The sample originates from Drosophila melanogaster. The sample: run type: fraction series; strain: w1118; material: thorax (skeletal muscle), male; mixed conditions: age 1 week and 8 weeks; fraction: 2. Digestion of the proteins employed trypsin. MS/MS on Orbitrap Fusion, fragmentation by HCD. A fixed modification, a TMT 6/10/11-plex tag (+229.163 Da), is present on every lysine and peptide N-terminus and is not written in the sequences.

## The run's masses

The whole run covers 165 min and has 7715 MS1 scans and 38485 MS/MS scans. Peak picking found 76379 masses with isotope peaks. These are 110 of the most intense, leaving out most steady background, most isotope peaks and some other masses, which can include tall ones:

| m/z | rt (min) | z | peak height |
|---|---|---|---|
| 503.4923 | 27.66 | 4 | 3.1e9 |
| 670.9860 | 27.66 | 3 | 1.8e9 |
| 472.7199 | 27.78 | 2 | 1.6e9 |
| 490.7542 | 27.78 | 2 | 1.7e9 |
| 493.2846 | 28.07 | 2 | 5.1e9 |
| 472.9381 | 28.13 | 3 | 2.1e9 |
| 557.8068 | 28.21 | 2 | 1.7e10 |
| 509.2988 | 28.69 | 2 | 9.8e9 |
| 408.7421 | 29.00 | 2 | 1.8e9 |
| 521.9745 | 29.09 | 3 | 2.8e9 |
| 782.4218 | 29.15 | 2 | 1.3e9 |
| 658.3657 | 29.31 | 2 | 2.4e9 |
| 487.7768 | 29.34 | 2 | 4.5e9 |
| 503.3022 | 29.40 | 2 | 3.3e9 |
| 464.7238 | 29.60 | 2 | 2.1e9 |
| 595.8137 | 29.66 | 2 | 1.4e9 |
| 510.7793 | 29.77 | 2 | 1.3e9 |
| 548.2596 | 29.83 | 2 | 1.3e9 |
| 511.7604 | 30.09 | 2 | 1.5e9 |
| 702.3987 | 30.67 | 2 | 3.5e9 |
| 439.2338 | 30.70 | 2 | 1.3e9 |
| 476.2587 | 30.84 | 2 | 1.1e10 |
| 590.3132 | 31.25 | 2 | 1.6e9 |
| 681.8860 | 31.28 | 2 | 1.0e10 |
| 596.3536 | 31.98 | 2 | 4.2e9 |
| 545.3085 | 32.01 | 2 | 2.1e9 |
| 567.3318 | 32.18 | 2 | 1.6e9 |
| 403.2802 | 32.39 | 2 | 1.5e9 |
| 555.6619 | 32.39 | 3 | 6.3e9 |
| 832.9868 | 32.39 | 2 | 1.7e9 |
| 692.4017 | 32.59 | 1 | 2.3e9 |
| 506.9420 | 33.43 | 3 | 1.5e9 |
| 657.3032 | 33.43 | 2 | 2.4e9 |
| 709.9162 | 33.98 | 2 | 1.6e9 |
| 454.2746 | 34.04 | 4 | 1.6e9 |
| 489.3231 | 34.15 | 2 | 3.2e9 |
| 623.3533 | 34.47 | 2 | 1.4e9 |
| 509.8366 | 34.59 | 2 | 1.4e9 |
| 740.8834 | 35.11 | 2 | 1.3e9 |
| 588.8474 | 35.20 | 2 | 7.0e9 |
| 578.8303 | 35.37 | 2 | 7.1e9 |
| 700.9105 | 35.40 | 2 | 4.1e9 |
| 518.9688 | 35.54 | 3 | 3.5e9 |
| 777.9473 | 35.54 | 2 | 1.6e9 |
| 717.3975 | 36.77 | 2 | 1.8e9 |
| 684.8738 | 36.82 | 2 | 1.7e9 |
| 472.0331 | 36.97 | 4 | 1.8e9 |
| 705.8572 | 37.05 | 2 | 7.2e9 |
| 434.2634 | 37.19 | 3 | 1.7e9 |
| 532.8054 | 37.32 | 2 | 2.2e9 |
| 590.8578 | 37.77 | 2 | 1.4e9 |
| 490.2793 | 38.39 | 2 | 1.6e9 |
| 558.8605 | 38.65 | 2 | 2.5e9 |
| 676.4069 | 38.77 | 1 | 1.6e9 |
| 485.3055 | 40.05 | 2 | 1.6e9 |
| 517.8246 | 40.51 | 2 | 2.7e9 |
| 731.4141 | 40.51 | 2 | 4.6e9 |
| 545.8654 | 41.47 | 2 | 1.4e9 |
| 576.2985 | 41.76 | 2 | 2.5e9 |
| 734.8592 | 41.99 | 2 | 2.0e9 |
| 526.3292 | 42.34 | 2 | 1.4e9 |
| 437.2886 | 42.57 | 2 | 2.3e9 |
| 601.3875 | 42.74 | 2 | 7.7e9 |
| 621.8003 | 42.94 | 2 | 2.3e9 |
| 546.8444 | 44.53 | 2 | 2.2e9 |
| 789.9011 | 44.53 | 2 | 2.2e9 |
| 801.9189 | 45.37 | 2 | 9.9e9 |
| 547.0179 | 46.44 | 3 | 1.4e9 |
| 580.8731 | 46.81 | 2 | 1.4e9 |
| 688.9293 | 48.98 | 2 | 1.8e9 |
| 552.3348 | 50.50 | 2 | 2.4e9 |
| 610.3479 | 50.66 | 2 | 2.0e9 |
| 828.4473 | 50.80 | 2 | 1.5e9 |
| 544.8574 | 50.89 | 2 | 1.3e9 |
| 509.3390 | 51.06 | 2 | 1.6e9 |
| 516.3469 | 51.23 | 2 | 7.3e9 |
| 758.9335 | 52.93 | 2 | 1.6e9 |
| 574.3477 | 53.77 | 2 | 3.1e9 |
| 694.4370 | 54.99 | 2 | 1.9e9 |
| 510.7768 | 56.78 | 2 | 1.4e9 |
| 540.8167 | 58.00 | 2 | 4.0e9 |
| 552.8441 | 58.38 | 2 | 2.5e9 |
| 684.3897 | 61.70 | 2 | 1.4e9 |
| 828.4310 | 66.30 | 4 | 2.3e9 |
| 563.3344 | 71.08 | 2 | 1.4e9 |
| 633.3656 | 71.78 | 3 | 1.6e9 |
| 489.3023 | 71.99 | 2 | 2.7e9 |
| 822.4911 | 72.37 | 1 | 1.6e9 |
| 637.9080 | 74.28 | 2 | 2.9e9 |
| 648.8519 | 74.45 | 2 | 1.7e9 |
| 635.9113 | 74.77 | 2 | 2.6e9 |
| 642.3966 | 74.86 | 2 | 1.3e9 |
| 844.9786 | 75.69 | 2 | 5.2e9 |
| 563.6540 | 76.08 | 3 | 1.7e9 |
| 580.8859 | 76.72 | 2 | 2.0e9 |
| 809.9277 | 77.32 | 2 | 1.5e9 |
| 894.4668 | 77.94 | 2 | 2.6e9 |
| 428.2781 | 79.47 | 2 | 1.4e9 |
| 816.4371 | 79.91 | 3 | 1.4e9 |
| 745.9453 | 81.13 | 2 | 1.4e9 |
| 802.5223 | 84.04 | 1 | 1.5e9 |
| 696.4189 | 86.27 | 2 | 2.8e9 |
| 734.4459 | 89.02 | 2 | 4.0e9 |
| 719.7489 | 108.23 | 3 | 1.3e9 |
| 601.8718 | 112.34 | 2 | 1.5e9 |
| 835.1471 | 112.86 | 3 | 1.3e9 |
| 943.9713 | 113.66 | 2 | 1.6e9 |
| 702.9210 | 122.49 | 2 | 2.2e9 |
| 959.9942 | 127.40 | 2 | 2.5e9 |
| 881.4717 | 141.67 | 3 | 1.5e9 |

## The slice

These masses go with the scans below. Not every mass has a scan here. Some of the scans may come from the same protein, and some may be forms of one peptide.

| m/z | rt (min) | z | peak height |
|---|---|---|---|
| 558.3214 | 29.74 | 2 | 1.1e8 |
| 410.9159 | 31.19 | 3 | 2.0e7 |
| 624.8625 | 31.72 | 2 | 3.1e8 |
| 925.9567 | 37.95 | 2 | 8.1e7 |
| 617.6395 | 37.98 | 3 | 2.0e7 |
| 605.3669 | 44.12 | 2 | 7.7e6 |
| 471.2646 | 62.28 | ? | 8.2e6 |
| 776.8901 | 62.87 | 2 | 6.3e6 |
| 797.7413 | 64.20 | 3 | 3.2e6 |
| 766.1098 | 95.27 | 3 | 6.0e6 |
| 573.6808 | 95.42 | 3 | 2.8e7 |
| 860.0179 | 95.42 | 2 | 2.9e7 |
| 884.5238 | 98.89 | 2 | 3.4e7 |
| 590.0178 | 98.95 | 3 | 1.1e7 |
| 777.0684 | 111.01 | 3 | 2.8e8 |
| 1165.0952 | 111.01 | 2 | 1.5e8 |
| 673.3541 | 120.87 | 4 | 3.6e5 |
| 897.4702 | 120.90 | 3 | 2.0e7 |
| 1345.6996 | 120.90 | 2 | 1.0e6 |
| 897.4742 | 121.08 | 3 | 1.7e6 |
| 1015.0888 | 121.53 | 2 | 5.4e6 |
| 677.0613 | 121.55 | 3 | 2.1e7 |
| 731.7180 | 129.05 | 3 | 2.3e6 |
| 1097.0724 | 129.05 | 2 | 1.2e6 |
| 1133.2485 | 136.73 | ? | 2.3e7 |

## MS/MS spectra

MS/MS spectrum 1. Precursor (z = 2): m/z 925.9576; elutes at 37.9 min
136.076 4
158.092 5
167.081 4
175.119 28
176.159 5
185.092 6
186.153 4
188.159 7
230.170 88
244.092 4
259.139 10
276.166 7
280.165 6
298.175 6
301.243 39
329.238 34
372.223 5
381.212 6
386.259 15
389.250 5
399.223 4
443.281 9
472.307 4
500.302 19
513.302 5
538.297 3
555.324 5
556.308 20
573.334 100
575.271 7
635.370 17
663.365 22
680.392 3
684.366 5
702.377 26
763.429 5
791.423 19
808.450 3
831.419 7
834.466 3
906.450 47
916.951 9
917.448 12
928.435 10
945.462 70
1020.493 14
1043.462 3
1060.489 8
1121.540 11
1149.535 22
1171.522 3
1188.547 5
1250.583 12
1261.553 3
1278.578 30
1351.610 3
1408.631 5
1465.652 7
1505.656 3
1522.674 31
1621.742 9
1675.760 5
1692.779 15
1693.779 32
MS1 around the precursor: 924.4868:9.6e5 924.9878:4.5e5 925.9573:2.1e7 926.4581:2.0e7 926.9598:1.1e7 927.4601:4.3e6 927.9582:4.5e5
Interpreted peaks: 136.076 = immonium Y; 158.092 = y1-NH3; 167.081 = int(PS-H2O); 175.119 = y1; 185.092 = int(PS); 230.170 = cleaved tag; 244.092 = int(QD); 259.139 = y2-NH3; 276.166 = y2; 280.165 = int(PSL-H2O); 298.175 = int(PSL); 301.243 = a1; 329.238 = b1; 372.223 = y3-NH3; 386.259 = b2; 389.250 = y3; 399.223 = int(PSLT); 443.281 = b3; 472.307 = a4; 500.302 = b4; 555.324 = y5-H2O; 556.308 = y5-NH3; 573.334 = y5; 635.370 = a5; 663.365 = b5; 684.366 = y6-H2O; 702.377 = y6; 763.429 = a6; 791.423 = b6; 831.419 = y7; 906.450 = b7; 916.951 = prec-H2O++; 917.448 = prec-NH3++; 928.435 = y8-NH3; 945.462 = y8; 1020.493 = b8; 1043.462 = y9-NH3; 1060.489 = y9; 1121.540 = a9; 1149.535 = b9; 1171.522 = y10-NH3; 1188.547 = y10; 1250.583 = a10; 1261.553 = b10-NH3; 1278.578 = b10; 1351.610 = y11; 1408.631 = y12; 1465.652 = y13; 1505.656 = y14-NH3; 1522.674 = y14
Peptide: VGGGYQDNEEPSLTR (prob. 99%)

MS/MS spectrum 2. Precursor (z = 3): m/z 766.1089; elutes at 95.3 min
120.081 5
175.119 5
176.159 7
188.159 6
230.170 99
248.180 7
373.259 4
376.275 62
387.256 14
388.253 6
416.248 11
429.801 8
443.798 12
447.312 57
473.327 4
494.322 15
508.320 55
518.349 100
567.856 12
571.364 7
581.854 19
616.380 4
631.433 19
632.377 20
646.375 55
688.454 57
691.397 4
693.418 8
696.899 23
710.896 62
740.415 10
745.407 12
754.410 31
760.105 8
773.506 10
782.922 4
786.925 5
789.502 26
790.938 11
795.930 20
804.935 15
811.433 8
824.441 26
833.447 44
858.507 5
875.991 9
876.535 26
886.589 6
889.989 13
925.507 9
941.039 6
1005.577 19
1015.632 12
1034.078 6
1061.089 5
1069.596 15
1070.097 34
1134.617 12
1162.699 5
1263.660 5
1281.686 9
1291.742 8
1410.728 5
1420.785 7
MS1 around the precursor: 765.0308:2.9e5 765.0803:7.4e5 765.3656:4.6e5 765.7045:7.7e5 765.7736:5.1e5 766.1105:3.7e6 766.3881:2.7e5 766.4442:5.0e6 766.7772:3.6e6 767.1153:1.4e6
Interpreted peaks: 120.081 = immonium F; 230.170 = cleaved tag; 376.275 = y1; 387.256 = b2++; 388.253 = a1; 416.248 = b1; 443.798 = b3++; 447.312 = y2; 508.320 = b4++; 518.349 = y3; 581.854 = b5++; 631.433 = y4; 646.375 = b6++; 688.454 = y5; 710.896 = b7++; 745.407 = b8-H2O++; 754.410 = b8++; 760.105 = prec-H2O+++; 773.506 = b2; 789.502 = y6; 795.930 = b9-H2O++; 804.935 = b9++; 824.441 = b10-H2O++; 833.447 = b10++; 876.535 = y7; 886.589 = b3; 889.989 = b11++; 925.507 = b12++; 941.039 = y13++; 1005.577 = y8; 1015.632 = b4; 1134.617 = y9; 1162.699 = b5; 1281.686 = y10; 1291.742 = b6; 1410.728 = y11; 1420.785 = b7
Peptide: WKLEFEESTGIAAK (prob. 99%)

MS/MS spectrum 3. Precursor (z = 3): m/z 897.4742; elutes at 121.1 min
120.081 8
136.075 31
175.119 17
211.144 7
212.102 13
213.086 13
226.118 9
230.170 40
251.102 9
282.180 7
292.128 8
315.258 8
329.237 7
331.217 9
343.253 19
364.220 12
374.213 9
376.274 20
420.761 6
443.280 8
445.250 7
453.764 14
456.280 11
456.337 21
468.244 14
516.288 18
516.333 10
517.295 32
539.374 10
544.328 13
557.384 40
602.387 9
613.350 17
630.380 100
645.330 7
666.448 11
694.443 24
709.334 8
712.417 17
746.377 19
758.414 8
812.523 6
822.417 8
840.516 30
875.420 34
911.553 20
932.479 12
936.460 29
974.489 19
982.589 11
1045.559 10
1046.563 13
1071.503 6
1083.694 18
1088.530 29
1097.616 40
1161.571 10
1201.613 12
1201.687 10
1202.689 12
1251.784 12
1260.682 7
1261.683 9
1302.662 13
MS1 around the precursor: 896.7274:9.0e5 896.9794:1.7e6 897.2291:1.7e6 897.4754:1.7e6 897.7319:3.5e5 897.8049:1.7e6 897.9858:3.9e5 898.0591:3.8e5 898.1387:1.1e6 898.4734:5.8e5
Interpreted peaks: 136.075 = immonium Y; 175.119 = y1; 211.144 = int(LP); 230.170 = cleaved tag; 282.180 = int(PLA); 292.128 = int(YQ); 331.217 = b1; 374.213 = y3; 445.250 = y4; 468.244 = int(PLAAD); 516.288 = y5; 517.295 = b2; 602.387 = a3; 630.380 = b3; 645.330 = y6; 746.377 = y7; 812.523 = a5; 840.516 = b5; 875.420 = y8; 911.553 = b6; 974.489 = y9; 982.589 = b7; 1071.503 = y10-NH3; 1088.530 = y10; 1097.616 = b8; 1201.613 = y11; 1260.682 = b9; 1261.683 = b9 isotope; 1302.662 = y12
Peptide: TWLPLAADYQTLNVETEAAAQR (prob. 99%)

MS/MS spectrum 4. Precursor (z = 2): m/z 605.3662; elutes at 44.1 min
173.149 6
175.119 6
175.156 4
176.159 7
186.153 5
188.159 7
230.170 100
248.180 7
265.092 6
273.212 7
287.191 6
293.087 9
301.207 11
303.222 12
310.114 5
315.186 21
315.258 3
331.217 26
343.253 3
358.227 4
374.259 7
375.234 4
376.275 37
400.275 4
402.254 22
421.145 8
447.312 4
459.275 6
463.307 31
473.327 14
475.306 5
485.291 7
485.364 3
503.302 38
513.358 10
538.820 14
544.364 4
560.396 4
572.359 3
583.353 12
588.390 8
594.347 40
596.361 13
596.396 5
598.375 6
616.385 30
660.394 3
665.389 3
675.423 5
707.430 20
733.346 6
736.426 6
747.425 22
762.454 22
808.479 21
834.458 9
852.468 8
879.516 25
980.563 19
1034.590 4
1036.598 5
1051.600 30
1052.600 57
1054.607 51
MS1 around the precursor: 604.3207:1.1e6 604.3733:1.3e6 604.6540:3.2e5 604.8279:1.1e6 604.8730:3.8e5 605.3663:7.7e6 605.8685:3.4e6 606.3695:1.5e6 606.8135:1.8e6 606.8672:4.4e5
Interpreted peaks: 230.170 = cleaved tag; 303.222 = a1; 331.217 = b1; 374.259 = a2; 376.275 = y1; 402.254 = b2; 463.307 = y2; 475.306 = a3; 485.291 = b3-H2O; 503.302 = b3; 588.390 = a4; 594.347 = y3; 596.361 = prec-H2O++; 598.375 = b4-H2O; 616.385 = b4; 707.430 = y4; 747.425 = b5; 808.479 = y5; 834.458 = b6; 879.516 = y6
Peptide: TATIMSK (prob. 99%)

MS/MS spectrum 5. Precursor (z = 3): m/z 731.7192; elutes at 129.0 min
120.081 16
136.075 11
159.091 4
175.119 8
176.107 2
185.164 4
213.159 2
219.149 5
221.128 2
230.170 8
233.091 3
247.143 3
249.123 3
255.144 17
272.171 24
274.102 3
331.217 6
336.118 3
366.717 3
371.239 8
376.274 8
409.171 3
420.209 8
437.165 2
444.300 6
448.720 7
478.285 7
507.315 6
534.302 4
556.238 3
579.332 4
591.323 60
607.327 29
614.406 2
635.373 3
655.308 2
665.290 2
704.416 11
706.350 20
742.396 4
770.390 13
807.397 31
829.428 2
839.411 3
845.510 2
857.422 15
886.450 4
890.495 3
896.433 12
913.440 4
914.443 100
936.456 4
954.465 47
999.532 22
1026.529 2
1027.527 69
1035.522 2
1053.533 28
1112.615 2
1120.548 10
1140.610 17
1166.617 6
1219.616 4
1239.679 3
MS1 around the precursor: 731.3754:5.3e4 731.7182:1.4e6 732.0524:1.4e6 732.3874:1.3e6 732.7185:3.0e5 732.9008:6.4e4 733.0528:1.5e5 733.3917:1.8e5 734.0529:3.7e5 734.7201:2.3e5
Interpreted peaks: 120.081 = immonium F; 136.075 = immonium Y; 175.119 = y1; 185.164 = int(IV-CO); 213.159 = int(IV); 219.149 = int(VF-CO); 221.128 = int(FT-CO); 230.170 = cleaved tag; 247.143 = int(VF); 249.123 = int(FT); 255.144 = y2-NH3; 272.171 = y2; 274.102 = int(TDG); 331.217 = b1; 336.118 = int(DGY); 371.239 = y3; 437.165 = int(EYSG); 478.285 = b2; 534.302 = y4; 579.332 = a3; 591.323 = y5; 607.327 = b3; 706.350 = y6; 742.396 = a4; 770.390 = b4; 807.397 = y7; 829.428 = a5; 839.411 = b5-H2O; 857.422 = b5; 886.450 = a6; 896.433 = b6-H2O; 914.443 = b6; 936.456 = y8-H2O; 954.465 = y8; 999.532 = a7; 1027.527 = b7; 1035.522 = y9-H2O; 1053.533 = y9; 1112.615 = a8; 1140.610 = b8; 1166.617 = y10; 1239.679 = b9
Peptide: TFEYSGLIVFTDGYVPR (prob. 99%)

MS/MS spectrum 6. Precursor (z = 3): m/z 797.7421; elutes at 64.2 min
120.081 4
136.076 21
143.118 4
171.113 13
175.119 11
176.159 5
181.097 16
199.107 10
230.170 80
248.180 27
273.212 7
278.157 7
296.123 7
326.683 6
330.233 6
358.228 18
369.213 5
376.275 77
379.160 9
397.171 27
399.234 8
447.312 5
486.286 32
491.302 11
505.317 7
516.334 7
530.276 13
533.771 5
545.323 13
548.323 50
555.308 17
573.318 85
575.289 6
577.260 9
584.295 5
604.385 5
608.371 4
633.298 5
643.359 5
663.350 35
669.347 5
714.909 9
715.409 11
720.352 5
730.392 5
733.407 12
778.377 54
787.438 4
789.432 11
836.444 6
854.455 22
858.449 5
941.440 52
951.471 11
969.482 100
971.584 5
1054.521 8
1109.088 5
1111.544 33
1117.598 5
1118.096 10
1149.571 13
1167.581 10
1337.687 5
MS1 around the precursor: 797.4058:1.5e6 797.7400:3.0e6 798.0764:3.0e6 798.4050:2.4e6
Interpreted peaks: 136.076 = immonium Y; 143.118 = int(LG-CO); 171.113 = int(LG); 181.097 = int(PT-H2O); 199.107 = int(PT); 230.170 = cleaved tag; 330.233 = a1; 358.228 = b1; 369.213 = int(PTLG); 376.275 = y1; 397.171 = int(PPSD); 486.286 = b2; 491.302 = y2; 545.323 = a3; 548.323 = y3; 555.308 = b3-H2O; 573.318 = b3; 663.350 = y4; 778.377 = y5; 836.444 = b6-H2O; 854.455 = b6; 941.440 = y6; 951.471 = b7-H2O; 969.482 = b7; 1054.521 = y7; 1111.544 = y8; 1149.571 = b9-H2O; 1167.581 = b9; 1337.687 = b11
Peptide: QQSPPSDPTLGLYDDGDK (prob. 99%)

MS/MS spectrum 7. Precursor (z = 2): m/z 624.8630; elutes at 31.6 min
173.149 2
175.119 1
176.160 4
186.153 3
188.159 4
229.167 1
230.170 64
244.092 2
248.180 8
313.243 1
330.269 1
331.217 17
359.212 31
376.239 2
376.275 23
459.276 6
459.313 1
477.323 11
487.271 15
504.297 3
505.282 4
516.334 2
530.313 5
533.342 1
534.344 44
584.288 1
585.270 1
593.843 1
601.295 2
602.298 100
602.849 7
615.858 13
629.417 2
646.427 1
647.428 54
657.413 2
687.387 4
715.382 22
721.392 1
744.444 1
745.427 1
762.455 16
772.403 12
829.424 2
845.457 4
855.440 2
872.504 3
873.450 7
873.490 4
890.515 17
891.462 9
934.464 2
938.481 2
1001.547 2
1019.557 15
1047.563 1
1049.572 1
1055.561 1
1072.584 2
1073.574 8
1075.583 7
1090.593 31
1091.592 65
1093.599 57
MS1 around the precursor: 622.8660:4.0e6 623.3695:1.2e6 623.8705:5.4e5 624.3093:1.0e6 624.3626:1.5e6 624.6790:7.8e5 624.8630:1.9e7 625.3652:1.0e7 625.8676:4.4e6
Interpreted peaks: 230.170 = cleaved tag; 244.092 = int(QD); 331.217 = a1; 359.212 = b1; 376.275 = y1; 459.276 = a2; 459.313 = y2-H2O; 477.323 = y2; 487.271 = b2; 516.334 = y3-H2O; 534.344 = y3; 584.288 = b3-H2O; 585.270 = b3-NH3; 602.298 = b3; 615.858 = prec-H2O++; 629.417 = y4-H2O; 647.428 = y4; 687.387 = a4; 715.382 = b4; 744.444 = y5-H2O; 745.427 = y5-NH3; 762.455 = y5; 772.403 = b5; 845.457 = a6; 855.440 = b6-H2O; 872.504 = y6-H2O; 873.450 = b6; 873.490 = y6-NH3; 890.515 = y6
Peptide: EQDIGTK (prob. 99%)

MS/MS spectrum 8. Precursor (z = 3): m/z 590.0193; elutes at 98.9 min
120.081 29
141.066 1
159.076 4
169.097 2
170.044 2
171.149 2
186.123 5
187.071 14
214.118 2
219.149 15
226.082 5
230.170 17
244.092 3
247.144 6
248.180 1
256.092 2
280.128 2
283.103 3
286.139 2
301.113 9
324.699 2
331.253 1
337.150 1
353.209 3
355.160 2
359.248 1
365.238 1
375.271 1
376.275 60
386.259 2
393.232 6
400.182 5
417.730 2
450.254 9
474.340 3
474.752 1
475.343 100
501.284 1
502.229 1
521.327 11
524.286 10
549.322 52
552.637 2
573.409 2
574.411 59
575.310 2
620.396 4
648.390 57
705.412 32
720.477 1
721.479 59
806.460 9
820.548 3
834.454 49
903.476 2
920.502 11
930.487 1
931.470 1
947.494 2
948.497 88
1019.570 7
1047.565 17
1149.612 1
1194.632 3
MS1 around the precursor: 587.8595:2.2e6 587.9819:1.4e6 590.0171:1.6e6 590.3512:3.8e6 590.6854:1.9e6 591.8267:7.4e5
Interpreted peaks: 120.081 = immonium F; 159.076 = int(GE-CO); 186.123 = int(NV-CO); 187.071 = int(GE); 214.118 = int(NV); 219.149 = int(VF-CO); 226.082 = int(EN-H2O); 230.170 = cleaved tag; 244.092 = int(EN); 247.144 = int(VF); 283.103 = int(GEN-H2O); 286.139 = int(VGE); 301.113 = int(GEN); 359.248 = y1-NH3; 365.238 = a1; 376.275 = y1; 393.232 = b1; 400.182 = int(VGEN); 450.254 = b2; 475.343 = y2; 521.327 = a3; 549.322 = b3; 574.411 = y3; 620.396 = a4; 648.390 = b4; 705.412 = b5; 721.479 = y4; 806.460 = a6; 820.548 = y5; 834.454 = b6; 920.502 = a7; 930.487 = b7-H2O; 931.470 = b7-NH3; 948.497 = b7; 1019.570 = a8; 1047.565 = b8; 1194.632 = b9
Peptide: YGVVGENVFVVK (prob. 99%)

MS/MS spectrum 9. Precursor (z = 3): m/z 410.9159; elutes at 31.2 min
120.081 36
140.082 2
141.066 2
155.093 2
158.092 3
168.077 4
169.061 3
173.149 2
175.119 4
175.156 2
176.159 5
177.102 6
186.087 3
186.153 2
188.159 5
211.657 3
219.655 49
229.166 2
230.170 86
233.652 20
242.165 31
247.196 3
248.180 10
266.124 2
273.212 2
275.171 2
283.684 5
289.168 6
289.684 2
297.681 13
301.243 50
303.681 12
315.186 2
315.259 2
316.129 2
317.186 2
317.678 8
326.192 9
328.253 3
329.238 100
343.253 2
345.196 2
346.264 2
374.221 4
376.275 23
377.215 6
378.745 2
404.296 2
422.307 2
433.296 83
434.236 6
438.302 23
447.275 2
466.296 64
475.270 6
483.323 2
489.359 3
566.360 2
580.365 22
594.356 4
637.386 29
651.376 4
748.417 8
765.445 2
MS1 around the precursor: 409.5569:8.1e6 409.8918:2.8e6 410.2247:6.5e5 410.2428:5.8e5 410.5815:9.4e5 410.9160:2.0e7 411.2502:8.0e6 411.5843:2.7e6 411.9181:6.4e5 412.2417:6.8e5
Interpreted peaks: no assignments
Peptide: not identified

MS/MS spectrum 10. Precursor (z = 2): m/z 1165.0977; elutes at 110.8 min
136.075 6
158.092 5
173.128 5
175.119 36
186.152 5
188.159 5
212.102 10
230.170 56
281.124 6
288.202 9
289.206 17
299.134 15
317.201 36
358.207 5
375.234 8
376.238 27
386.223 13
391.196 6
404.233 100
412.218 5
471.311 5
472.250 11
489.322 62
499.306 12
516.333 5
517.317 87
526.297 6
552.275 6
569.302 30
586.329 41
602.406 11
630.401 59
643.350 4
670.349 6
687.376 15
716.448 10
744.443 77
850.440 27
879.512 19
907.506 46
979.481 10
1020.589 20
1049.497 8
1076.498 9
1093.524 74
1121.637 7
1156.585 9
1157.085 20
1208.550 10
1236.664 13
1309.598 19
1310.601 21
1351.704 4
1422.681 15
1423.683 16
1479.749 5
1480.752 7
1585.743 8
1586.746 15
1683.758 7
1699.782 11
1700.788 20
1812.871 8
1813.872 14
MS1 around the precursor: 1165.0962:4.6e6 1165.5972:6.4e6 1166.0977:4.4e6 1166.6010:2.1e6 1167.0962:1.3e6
Interpreted peaks: 136.075 = immonium Y; 158.092 = y1-NH3; 175.119 = y1; 212.102 = int(PN); 230.170 = cleaved tag; 281.124 = int(PNS-H2O); 288.202 = y2; 289.206 = a1; 299.134 = int(PNS); 317.201 = b1; 358.207 = y3-NH3; 375.234 = y3; 376.238 = a2; 386.223 = b2-H2O; 391.196 = int(LNY); 404.233 = b2; 412.218 = int(PNSL); 472.250 = y4-NH3; 489.322 = a3; 499.306 = b3-H2O; 517.317 = b3; 569.302 = y5-NH3; 586.329 = y5; 602.406 = a4; 630.401 = b4; 670.349 = y6-NH3; 687.376 = y6; 716.448 = a5; 744.443 = b5; 850.440 = y7; 879.512 = a6; 907.506 = b6; 979.481 = y8; 1020.589 = b7; 1076.498 = y9-NH3; 1093.524 = y9; 1121.637 = b8; 1156.585 = prec-NH3++; 1157.085 = prec-NH3++ isotope; 1208.550 = y10; 1236.664 = b9; 1309.598 = y11; 1310.601 = y11 isotope; 1422.681 = y12; 1423.683 = y12 isotope; 1479.749 = b11; 1480.752 = b11 isotope; 1585.743 = y13; 1586.746 = y13 isotope; 1699.782 = y14; 1700.788 = y14 isotope; 1812.871 = y15; 1813.872 = y15 isotope
Peptide: SSILNYLTDNEYTPNSLR (prob. 99%)

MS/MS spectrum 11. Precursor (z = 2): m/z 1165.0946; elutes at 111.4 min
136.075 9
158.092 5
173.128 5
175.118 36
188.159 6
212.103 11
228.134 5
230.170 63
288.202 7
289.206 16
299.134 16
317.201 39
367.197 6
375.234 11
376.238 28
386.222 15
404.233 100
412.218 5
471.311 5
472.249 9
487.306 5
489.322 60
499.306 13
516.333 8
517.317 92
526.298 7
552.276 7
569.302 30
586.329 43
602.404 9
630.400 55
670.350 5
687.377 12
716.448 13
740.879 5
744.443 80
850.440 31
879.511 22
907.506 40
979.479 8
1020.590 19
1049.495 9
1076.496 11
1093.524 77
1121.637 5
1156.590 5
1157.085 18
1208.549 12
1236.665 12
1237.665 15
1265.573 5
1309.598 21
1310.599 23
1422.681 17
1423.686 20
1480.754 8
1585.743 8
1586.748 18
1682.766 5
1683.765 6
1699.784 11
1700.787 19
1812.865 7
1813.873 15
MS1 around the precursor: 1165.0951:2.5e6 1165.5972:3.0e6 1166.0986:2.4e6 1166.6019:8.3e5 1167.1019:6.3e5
The same precursor as scan 10. Shared peaks include that scan's y8, y9, y10, y11, y12, y13, y14 and y15.
Interpreted peaks: 136.075 = immonium Y; 158.092 = y1-NH3; 175.118 = y1; 212.103 = int(PN); 228.134 = int(LN); 230.170 = cleaved tag; 288.202 = y2; 289.206 = a1; 299.134 = int(PNS); 317.201 = b1; 375.234 = y3; 376.238 = a2; 386.222 = b2-H2O; 404.233 = b2; 412.218 = int(PNSL); 472.249 = y4-NH3; 489.322 = a3; 499.306 = b3-H2O; 517.317 = b3; 569.302 = y5-NH3; 586.329 = y5; 602.404 = a4; 630.400 = b4; 670.350 = y6-NH3; 687.377 = y6; 716.448 = a5; 744.443 = b5; 850.440 = y7; 879.511 = a6; 907.506 = b6; 979.479 = y8; 1020.590 = b7; 1076.496 = y9-NH3; 1093.524 = y9; 1121.637 = b8; 1156.590 = prec-NH3++; 1208.549 = y10; 1236.665 = b9; 1237.665 = b9 isotope; 1309.598 = y11; 1310.599 = y11 isotope; 1422.681 = y12; 1423.686 = y12 isotope; 1585.743 = y13; 1682.766 = y14-NH3; 1683.765 = y14-NH3 isotope; 1699.784 = y14; 1700.787 = y14 isotope; 1812.865 = y15
Peptide: SSILNYLTDNEYTPNSLR (prob. 99%)

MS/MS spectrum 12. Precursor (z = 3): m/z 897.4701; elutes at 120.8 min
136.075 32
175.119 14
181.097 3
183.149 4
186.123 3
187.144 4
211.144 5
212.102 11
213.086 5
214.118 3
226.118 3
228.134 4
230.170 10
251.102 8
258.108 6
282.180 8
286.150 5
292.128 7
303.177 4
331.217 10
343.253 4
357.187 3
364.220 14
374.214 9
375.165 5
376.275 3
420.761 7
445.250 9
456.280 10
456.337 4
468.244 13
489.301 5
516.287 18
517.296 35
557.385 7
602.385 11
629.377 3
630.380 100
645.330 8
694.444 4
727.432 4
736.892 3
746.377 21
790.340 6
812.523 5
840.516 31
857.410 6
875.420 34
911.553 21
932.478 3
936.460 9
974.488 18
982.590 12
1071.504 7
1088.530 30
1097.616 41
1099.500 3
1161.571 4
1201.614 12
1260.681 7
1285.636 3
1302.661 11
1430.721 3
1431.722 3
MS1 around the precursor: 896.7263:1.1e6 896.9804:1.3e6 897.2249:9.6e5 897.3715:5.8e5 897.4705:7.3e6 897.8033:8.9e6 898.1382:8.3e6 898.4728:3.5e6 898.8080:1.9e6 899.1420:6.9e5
Same precursor as scan 3 and at about the same time. Shared peaks include that scan's y5, y6, y7, y8, y9, y10, y11 and y12.
Interpreted peaks: 136.075 = immonium Y; 175.119 = y1; 183.149 = int(LP-CO); 186.123 = int(NV-CO); 211.144 = int(LP); 214.118 = int(NV); 228.134 = int(LN); 230.170 = cleaved tag; 258.108 = int(AAD); 282.180 = int(PLA); 286.150 = y2-NH3; 292.128 = int(YQ); 303.177 = y2; 331.217 = b1; 357.187 = y3-NH3; 374.214 = y3; 445.250 = y4; 468.244 = int(PLAAD); 489.301 = a2; 516.287 = y5; 517.296 = b2; 602.385 = a3; 630.380 = b3; 645.330 = y6; 727.432 = b4; 746.377 = y7; 812.523 = a5; 840.516 = b5; 857.410 = y8-H2O; 875.420 = y8; 911.553 = b6; 974.488 = y9; 982.590 = b7; 1071.504 = y10-NH3; 1088.530 = y10; 1097.616 = b8; 1201.614 = y11; 1260.681 = b9; 1285.636 = y12-NH3; 1302.661 = y12; 1430.721 = y13; 1431.722 = y13 isotope
Peptide: TWLPLAADYQTLNVETEAAAQR (prob. 99%)

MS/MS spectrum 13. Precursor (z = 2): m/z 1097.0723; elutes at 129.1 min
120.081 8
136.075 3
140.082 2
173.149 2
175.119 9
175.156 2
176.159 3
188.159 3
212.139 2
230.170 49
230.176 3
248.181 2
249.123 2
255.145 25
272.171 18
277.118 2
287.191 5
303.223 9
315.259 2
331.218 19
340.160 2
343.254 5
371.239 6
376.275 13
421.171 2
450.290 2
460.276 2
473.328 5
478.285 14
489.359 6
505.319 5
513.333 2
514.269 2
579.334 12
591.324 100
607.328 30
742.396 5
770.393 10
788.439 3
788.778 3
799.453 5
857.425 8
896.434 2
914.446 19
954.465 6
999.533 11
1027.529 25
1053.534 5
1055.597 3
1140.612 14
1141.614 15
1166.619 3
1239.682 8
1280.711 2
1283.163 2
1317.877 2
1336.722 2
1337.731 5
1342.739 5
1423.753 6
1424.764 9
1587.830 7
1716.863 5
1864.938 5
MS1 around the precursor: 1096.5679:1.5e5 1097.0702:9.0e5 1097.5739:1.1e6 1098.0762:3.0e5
Same neutral mass as scan 5, at another charge and at about the same time. Recurring here: scan 5's b9, y1, y2, y3, y5, y8, y9 and y10.
Interpreted peaks: 120.081 = immonium F; 136.075 = immonium Y; 175.119 = y1; 230.170 = cleaved tag; 249.123 = int(FT); 255.145 = y2-NH3; 272.171 = y2; 277.118 = int(FE); 303.223 = a1; 331.218 = b1; 371.239 = y3; 421.171 = int(FTDG); 450.290 = a2; 460.276 = b2-H2O; 478.285 = b2; 579.334 = a3; 591.324 = y5; 607.328 = b3; 742.396 = a4; 770.393 = b4; 857.425 = b5; 896.434 = b6-H2O; 914.446 = b6; 954.465 = y8; 999.533 = a7; 1027.529 = b7; 1053.534 = y9; 1140.612 = b8; 1141.614 = b8 isotope; 1166.619 = y10; 1239.682 = b9; 1336.722 = y12; 1423.753 = y13; 1424.764 = y13 isotope
Peptide: TFEYSGLIVFTDGYVPR (prob. 99%)

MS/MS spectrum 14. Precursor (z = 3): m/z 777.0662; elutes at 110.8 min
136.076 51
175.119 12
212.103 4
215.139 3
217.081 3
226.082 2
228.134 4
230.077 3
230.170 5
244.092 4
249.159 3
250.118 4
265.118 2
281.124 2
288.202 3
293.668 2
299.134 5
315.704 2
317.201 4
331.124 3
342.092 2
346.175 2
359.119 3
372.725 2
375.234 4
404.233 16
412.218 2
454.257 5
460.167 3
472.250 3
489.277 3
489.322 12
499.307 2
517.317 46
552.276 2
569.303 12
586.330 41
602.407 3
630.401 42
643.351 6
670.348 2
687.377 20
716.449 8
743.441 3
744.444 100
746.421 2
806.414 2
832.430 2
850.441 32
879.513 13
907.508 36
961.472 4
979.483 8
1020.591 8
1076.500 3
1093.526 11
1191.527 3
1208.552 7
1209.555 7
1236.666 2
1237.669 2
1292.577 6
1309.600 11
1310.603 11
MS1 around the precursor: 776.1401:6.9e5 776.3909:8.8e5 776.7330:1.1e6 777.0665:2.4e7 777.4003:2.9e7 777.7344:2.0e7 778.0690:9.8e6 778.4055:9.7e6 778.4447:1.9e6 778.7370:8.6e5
The same neutral mass as scan 11, at another charge. The peaks in common include scan 11's y3, y5, y6, y7, y8, y9, y10 and y11.
Interpreted peaks: 136.076 = immonium Y; 175.119 = y1; 212.103 = int(PN); 215.139 = int(LT); 217.081 = int(TD); 226.082 = int(NE-H2O); 228.134 = int(LN); 230.077 = int(DN); 230.170 = cleaved tag; 244.092 = int(NE); 265.118 = int(YT); 281.124 = int(PNS-H2O); 288.202 = y2; 293.668 = y5++; 299.134 = int(PNS); 317.201 = b1; 331.124 = int(TDN); 359.119 = int(DNE); 375.234 = y3; 404.233 = b2; 412.218 = int(PNSL); 460.167 = int(TDNE); 472.250 = y4-NH3; 489.277 = y4; 489.322 = a3; 499.307 = b3-H2O; 517.317 = b3; 569.303 = y5-NH3; 586.330 = y5; 602.407 = a4; 630.401 = b4; 670.348 = y6-NH3; 687.377 = y6; 716.449 = a5; 744.444 = b5; 832.430 = y7-H2O; 850.441 = y7; 879.513 = a6; 907.508 = b6; 961.472 = y8-H2O; 979.483 = y8; 1020.591 = b7; 1076.500 = y9-NH3; 1093.526 = y9; 1191.527 = y10-NH3; 1208.552 = y10; 1209.555 = y10 isotope; 1236.666 = b9; 1237.669 = b9 isotope; 1292.577 = y11-NH3; 1309.600 = y11; 1310.603 = y11 isotope
Peptide: SSILNYLTDNEYTPNSLR (prob. 99%)

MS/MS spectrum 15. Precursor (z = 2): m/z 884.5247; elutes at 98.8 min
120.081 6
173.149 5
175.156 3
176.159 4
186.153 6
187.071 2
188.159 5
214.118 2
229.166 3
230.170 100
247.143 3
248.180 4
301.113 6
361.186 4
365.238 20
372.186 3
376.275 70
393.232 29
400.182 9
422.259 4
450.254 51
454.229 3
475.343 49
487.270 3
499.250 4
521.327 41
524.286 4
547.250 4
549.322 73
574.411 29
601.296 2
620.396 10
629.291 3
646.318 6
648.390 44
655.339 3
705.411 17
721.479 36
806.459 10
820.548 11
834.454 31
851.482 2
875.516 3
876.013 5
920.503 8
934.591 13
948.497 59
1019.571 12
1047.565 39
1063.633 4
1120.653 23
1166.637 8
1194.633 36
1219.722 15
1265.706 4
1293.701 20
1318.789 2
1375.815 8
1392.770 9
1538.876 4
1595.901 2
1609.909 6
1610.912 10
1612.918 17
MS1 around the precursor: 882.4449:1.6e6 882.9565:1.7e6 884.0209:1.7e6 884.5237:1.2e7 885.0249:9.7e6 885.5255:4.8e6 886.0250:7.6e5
The same neutral mass as scan 8, in a different charge state and at about the same time. Shared peaks include that scan's b7, b8, b9, y1, y2, y3, y4 and y5.
Interpreted peaks: 120.081 = immonium F; 187.071 = int(GE); 214.118 = int(NV); 230.170 = cleaved tag; 247.143 = int(VF); 301.113 = int(GEN); 361.186 = int(NVF); 365.238 = a1; 376.275 = y1; 393.232 = b1; 400.182 = int(VGEN); 422.259 = a2; 450.254 = b2; 475.343 = y2; 521.327 = a3; 549.322 = b3; 574.411 = y3; 620.396 = a4; 648.390 = b4; 705.411 = b5; 721.479 = y4; 806.459 = a6; 820.548 = y5; 834.454 = b6; 875.516 = prec-H2O++; 876.013 = prec-NH3++; 920.503 = a7; 934.591 = y6; 948.497 = b7; 1019.571 = a8; 1047.565 = b8; 1063.633 = y7; 1120.653 = y8; 1166.637 = a9; 1194.633 = b9; 1219.722 = y9; 1265.706 = a10; 1293.701 = b10; 1318.789 = y10; 1375.815 = y11; 1392.770 = b11
Peptide: YGVVGENVFVVK (prob. 99%)

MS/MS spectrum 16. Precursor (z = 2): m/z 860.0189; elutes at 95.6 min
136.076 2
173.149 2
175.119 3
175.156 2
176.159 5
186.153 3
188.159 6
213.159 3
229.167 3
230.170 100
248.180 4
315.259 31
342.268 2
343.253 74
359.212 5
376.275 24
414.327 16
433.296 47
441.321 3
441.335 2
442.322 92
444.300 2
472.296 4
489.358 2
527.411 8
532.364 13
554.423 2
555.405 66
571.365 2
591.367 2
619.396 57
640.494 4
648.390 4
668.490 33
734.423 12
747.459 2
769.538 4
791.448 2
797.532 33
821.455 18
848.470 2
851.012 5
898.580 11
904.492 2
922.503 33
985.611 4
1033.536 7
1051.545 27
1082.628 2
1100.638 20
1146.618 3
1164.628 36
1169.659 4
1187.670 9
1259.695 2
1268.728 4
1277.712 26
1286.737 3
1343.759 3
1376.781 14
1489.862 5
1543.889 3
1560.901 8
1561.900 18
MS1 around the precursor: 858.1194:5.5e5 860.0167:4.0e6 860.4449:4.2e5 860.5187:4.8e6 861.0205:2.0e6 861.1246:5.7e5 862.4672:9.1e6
Interpreted peaks: 213.159 = int(VI); 230.170 = cleaved tag; 315.259 = a1; 343.253 = b1; 376.275 = y1; 414.327 = a2; 433.296 = y2; 442.322 = b2; 527.411 = a3; 532.364 = y3; 555.405 = b3; 619.396 = y4; 640.494 = a4; 668.490 = b4; 734.423 = y5; 769.538 = a5; 797.532 = b5; 821.455 = y6; 851.012 = prec-H2O++; 898.580 = b6; 904.492 = y7-H2O; 922.503 = y7; 985.611 = b7; 1033.536 = y8-H2O; 1051.545 = y8; 1082.628 = b8-H2O; 1100.638 = b8; 1146.618 = y9-H2O; 1164.628 = y9; 1169.659 = b9-H2O; 1187.670 = b9; 1259.695 = y10-H2O; 1268.728 = b10-H2O; 1277.712 = y10; 1286.737 = b10; 1343.759 = b11; 1376.781 = y11
Peptide: LVILETSDSVGK (prob. 99%)

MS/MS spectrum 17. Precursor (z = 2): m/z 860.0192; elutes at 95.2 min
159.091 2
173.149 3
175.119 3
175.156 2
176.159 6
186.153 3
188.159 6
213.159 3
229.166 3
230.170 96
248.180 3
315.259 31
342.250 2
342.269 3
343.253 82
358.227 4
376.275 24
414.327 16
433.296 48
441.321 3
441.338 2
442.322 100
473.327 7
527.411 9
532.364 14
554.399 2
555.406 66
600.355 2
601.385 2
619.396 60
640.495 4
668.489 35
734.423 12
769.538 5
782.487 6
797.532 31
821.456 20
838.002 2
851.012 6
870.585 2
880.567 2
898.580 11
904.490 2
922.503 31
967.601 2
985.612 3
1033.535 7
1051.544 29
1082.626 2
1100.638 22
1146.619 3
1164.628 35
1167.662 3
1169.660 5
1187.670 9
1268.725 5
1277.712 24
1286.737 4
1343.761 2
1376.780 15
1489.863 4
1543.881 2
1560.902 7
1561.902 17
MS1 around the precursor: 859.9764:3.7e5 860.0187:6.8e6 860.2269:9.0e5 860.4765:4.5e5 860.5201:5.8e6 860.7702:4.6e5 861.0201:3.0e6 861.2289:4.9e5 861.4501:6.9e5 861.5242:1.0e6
The same precursor as scan 16 and at about the same time. The peaks in common include scan 16's y4, y5, y6, y7, y8, y9, y10 and y11.
Interpreted peaks: 213.159 = int(VI); 230.170 = cleaved tag; 315.259 = a1; 343.253 = b1; 376.275 = y1; 414.327 = a2; 433.296 = y2; 442.322 = b2; 527.411 = a3; 532.364 = y3; 555.406 = b3; 601.385 = y4-H2O; 619.396 = y4; 640.495 = a4; 668.489 = b4; 734.423 = y5; 769.538 = a5; 797.532 = b5; 821.456 = y6; 851.012 = prec-H2O++; 870.585 = a6; 880.567 = b6-H2O; 898.580 = b6; 904.490 = y7-H2O; 922.503 = y7; 967.601 = b7-H2O; 985.612 = b7; 1033.535 = y8-H2O; 1051.544 = y8; 1082.626 = b8-H2O; 1100.638 = b8; 1146.619 = y9-H2O; 1164.628 = y9; 1169.660 = b9-H2O; 1187.670 = b9; 1268.725 = b10-H2O; 1277.712 = y10; 1286.737 = b10; 1343.761 = b11; 1376.780 = y11
Peptide: LVILETSDSVGK (prob. 99%)

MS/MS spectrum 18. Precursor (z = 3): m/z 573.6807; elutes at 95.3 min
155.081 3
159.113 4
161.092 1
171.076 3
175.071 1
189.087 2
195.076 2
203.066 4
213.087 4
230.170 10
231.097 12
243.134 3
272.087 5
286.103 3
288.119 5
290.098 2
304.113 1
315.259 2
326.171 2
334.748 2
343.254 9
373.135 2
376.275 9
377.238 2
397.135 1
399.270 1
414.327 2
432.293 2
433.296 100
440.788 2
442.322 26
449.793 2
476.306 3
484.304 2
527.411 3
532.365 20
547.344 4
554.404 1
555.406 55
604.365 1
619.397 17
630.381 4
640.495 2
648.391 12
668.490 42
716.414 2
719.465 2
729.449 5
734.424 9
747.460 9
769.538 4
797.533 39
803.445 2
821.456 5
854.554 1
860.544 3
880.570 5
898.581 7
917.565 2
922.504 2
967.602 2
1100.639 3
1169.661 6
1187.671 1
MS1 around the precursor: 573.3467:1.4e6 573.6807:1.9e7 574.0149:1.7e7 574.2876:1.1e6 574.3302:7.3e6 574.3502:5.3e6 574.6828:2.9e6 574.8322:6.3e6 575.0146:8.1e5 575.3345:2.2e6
Same neutral mass as scan 16, at another charge and at about the same time. Recurring here: scan 16's b9, y1, y2, y3, y4, y5, y6 and y7.
Interpreted peaks: 161.092 = int(TS-CO); 171.076 = int(TS-H2O); 175.071 = int(SD-CO); 189.087 = int(TS); 203.066 = int(SD); 213.087 = int(ET-H2O); 230.170 = cleaved tag; 231.097 = int(ET); 243.134 = int(LE); 272.087 = int(SDS-H2O); 286.103 = int(TSD-H2O); 290.098 = int(SDS); 304.113 = int(TSD); 315.259 = a1; 343.254 = b1; 376.275 = y1; 414.327 = a2; 433.296 = y2; 442.322 = b2; 527.411 = a3; 532.365 = y3; 555.406 = b3; 619.397 = y4; 640.495 = a4; 668.490 = b4; 716.414 = y5-H2O; 734.424 = y5; 769.538 = a5; 797.533 = b5; 803.445 = y6-H2O; 821.456 = y6; 880.570 = b6-H2O; 898.581 = b6; 922.504 = y7; 967.602 = b7-H2O; 1100.639 = b8; 1169.661 = b9-H2O; 1187.671 = b9
Peptide: LVILETSDSVGK (prob. 99%)

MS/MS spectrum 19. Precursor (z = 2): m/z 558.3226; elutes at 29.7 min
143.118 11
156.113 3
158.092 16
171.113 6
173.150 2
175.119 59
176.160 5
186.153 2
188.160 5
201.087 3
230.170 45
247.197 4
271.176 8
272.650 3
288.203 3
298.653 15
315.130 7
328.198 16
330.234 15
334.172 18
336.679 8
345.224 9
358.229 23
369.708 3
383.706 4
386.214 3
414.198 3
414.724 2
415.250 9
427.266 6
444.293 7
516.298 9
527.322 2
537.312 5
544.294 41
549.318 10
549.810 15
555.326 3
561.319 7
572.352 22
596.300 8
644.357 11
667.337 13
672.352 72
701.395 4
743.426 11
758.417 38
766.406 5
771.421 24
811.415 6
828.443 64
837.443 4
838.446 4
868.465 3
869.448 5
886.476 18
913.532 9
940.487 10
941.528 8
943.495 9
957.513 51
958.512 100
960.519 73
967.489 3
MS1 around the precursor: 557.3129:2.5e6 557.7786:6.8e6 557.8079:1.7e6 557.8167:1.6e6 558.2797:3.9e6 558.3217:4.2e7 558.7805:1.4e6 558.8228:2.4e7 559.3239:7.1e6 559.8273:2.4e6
Interpreted peaks: 143.118 = int(GI-CO); 158.092 = y1-NH3; 171.113 = int(GI); 175.119 = y1; 230.170 = cleaved tag; 271.176 = y2-NH3; 288.203 = y2; 315.130 = int(GEQ); 328.198 = y3-NH3; 330.234 = a1; 345.224 = y3; 358.229 = b1; 414.198 = int(GEQV); 415.250 = b2; 427.266 = y4-NH3; 444.293 = y4; 516.298 = a3; 544.294 = b3; 549.318 = prec-H2O++; 549.810 = prec-NH3++; 555.326 = y5-NH3; 572.352 = y5; 644.357 = a4; 672.352 = b4; 701.395 = y6; 743.426 = a5; 758.417 = y7; 771.421 = b5; 811.415 = b6-NH3; 828.443 = b6; 913.532 = a7; 941.528 = b7
Peptide: QGEQVGIR (prob. 99%)

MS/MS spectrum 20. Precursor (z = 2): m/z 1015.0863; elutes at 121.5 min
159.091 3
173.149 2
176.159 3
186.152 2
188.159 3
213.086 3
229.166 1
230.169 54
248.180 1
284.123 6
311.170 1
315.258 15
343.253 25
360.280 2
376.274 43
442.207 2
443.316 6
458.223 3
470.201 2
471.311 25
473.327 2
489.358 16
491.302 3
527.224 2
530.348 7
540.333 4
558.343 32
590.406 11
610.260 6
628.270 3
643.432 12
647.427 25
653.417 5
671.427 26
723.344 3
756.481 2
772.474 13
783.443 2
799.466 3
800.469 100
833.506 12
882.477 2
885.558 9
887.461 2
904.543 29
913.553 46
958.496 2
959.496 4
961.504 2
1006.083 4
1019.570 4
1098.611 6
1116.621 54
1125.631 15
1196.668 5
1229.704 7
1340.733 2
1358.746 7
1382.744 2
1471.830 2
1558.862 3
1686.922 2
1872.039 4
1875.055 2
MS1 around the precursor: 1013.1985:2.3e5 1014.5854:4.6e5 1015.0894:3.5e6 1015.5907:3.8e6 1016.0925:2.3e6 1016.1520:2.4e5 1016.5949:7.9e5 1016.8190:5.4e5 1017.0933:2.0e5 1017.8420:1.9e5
Interpreted peaks: 159.091 = immonium W; 213.086 = int(PD); 230.169 = cleaved tag; 284.123 = int(PDA); 315.258 = a1; 343.253 = b1; 376.274 = y1; 443.316 = a2; 458.223 = int(QSIE); 470.201 = int(PDAW); 471.311 = b2; 489.358 = y2; 527.224 = int(PDAWG); 530.348 = a3; 540.333 = b3-H2O; 558.343 = b3; 590.406 = y3; 628.270 = int(PDAWGT); 643.432 = a4; 647.427 = y4; 653.417 = b4-H2O; 671.427 = b4; 772.474 = a5; 783.443 = b5-NH3; 800.469 = b5; 833.506 = y5; 885.558 = a6; 904.543 = y6; 913.553 = b6; 1006.083 = prec-H2O++; 1019.570 = y7; 1098.611 = y8-H2O; 1116.621 = y8; 1125.631 = b8; 1196.668 = b9; 1229.704 = y9; 1340.733 = y10-H2O; 1358.746 = y10; 1382.744 = b10; 1471.830 = y11; 1558.862 = y12; 1686.922 = y13
Peptide: LQSIEIPDAWGTIK (prob. 99%)

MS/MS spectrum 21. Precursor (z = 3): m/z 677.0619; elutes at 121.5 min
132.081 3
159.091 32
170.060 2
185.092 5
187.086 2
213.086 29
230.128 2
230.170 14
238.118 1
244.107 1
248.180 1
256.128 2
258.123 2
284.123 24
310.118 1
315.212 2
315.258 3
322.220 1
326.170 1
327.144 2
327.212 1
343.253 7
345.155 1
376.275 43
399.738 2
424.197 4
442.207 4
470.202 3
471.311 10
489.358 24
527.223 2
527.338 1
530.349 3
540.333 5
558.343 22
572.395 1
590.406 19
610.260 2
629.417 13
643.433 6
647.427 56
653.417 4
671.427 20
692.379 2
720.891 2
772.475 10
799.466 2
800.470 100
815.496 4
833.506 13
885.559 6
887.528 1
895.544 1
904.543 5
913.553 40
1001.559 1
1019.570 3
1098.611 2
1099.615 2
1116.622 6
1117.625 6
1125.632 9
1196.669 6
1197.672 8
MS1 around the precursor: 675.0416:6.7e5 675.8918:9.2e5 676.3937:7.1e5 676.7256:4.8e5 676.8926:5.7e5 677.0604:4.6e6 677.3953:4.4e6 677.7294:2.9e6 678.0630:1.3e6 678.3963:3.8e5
The same neutral mass as scan 20, at another charge and at about the same time. The peaks in common include scan 20's y1, y2, y3, y4, y5, y6, y7 and y8.
Interpreted peaks: 159.091 = immonium W; 185.092 = int(PD-CO); 213.086 = int(PD); 230.128 = int(AW-CO); 230.170 = cleaved tag; 244.107 = int(WG); 258.123 = int(AW); 284.123 = int(PDA); 315.212 = y4-H2O++; 315.258 = a1; 326.170 = int(IPD); 327.144 = int(WGT-H2O); 343.253 = b1; 345.155 = int(WGT); 376.275 = y1; 470.202 = int(PDAW); 471.311 = b2; 489.358 = y2; 527.223 = int(PDAWG); 530.349 = a3; 540.333 = b3-H2O; 558.343 = b3; 572.395 = y3-H2O; 590.406 = y3; 629.417 = y4-H2O; 643.433 = a4; 647.427 = y4; 653.417 = b4-H2O; 671.427 = b4; 772.475 = a5; 800.470 = b5; 815.496 = y5-H2O; 833.506 = y5; 885.559 = a6; 895.544 = b6-H2O; 904.543 = y6; 913.553 = b6; 1001.559 = y7-H2O; 1019.570 = y7; 1098.611 = y8-H2O; 1099.615 = y8-H2O isotope; 1116.622 = y8; 1117.625 = y8 isotope; 1125.632 = b8; 1196.669 = b9; 1197.672 = b9 isotope
Peptide: LQSIEIPDAWGTIK (prob. 99%)

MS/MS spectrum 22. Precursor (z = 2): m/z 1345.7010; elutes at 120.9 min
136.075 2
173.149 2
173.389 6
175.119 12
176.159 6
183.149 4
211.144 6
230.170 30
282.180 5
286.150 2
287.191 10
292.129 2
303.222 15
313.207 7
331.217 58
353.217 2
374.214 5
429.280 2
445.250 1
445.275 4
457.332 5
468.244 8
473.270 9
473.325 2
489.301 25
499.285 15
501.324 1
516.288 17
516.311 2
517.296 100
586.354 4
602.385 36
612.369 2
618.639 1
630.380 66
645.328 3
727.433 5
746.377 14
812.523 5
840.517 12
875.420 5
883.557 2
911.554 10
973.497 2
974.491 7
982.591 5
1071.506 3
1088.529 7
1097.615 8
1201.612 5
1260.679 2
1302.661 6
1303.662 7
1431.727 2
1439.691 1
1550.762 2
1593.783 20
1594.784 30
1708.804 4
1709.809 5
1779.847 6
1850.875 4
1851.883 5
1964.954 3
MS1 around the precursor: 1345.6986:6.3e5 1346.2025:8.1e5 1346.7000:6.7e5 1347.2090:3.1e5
The same neutral mass as scan 12, in a different charge state and at about the same time. Recurring here: scan 12's y5, y6, y7, y8, y9, y10, y11 and y12.
Interpreted peaks: 136.075 = immonium Y; 175.119 = y1; 183.149 = int(LP-CO); 211.144 = int(LP); 230.170 = cleaved tag; 282.180 = int(PLA); 286.150 = y2-NH3; 292.129 = int(YQ); 303.222 = a1; 331.217 = b1; 353.217 = int(PLAA); 374.214 = y3; 445.250 = y4; 468.244 = int(PLAAD); 489.301 = a2; 499.285 = b2-H2O; 516.288 = y5; 517.296 = b2; 602.385 = a3; 612.369 = b3-H2O; 630.380 = b3; 645.328 = y6; 727.433 = b4; 746.377 = y7; 812.523 = a5; 840.517 = b5; 875.420 = y8; 883.557 = a6; 911.554 = b6; 974.491 = y9; 982.591 = b7; 1071.506 = y10-NH3; 1088.529 = y10; 1097.615 = b8; 1201.612 = y11; 1260.679 = b9; 1302.661 = y12; 1303.662 = y12 isotope; 1593.783 = y14; 1594.784 = y14 isotope; 1708.804 = y15; 1709.809 = y15 isotope; 1779.847 = y16; 1850.875 = y17; 1851.883 = y17 isotope
Peptide: TWLPLAADYQTLNVETEAAAQR (prob. 99%)

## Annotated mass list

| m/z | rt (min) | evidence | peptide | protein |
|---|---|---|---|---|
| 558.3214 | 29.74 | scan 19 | QGEQVGIR | Mcr |
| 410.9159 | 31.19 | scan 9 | unassigned | - |
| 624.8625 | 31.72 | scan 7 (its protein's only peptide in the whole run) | EQDIGTK | Arlr (rests on one peptide) |
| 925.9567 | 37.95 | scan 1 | VGGGYQDNEEPSLTR | Mcr |
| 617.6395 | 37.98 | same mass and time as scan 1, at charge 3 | VGGGYQDNEEPSLTR | Mcr |
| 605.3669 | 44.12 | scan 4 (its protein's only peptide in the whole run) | TATIMSK | garz (rests on one peptide) |
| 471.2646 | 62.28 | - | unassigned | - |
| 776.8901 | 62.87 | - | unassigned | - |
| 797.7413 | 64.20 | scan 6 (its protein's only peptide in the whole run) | QQSPPSDPTLGLYDDGDK | Qsox1 (rests on one peptide) |
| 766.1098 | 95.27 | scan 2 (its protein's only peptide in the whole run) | WKLEFEESTGIAAK | LD12396p (Q95RT3) (rests on one peptide) |
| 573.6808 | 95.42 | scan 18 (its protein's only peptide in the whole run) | LVILETSDSVGK | Gnpda (rests on one peptide) |
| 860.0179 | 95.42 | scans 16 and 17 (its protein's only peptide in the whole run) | LVILETSDSVGK | Gnpda (rests on one peptide) |
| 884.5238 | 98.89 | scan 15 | YGVVGENVFVVK | Mal-A7 |
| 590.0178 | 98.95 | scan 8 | YGVVGENVFVVK | Mal-A7 |
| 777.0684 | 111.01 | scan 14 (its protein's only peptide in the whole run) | SSILNYLTDNEYTPNSLR | tmn (rests on one peptide) |
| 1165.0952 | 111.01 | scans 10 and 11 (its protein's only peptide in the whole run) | SSILNYLTDNEYTPNSLR | tmn (rests on one peptide) |
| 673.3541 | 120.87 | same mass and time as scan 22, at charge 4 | TWLPLAADYQTLNVETEAAAQR | Mal-A7 |
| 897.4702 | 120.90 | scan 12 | TWLPLAADYQTLNVETEAAAQR | Mal-A7 |
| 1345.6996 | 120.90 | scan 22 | TWLPLAADYQTLNVETEAAAQR | Mal-A7 |
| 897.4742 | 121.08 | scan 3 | TWLPLAADYQTLNVETEAAAQR | Mal-A7 |
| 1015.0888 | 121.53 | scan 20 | LQSIEIPDAWGTIK | Mcr |
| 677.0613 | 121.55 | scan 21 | LQSIEIPDAWGTIK | Mcr |
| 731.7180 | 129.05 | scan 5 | TFEYSGLIVFTDGYVPR | Mcr |
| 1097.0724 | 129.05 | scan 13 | TFEYSGLIVFTDGYVPR | Mcr |
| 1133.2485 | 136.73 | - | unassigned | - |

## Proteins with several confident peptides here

- Scans 1, 5, 13, 19, 20 and 21: 4 peptides of LD23292p (Mcr, Q9VLT3). These scans cover residues 96-110, 856-872, 1006-1013 and 1528-1541 of its 1760 residues.
- Scans 3, 8, 12, 15 and 22: 2 peptides of alpha-glucosidase (Mal-A7, A1Z7F2). These scans cover residues 465-486 and 512-523 of its 599 residues.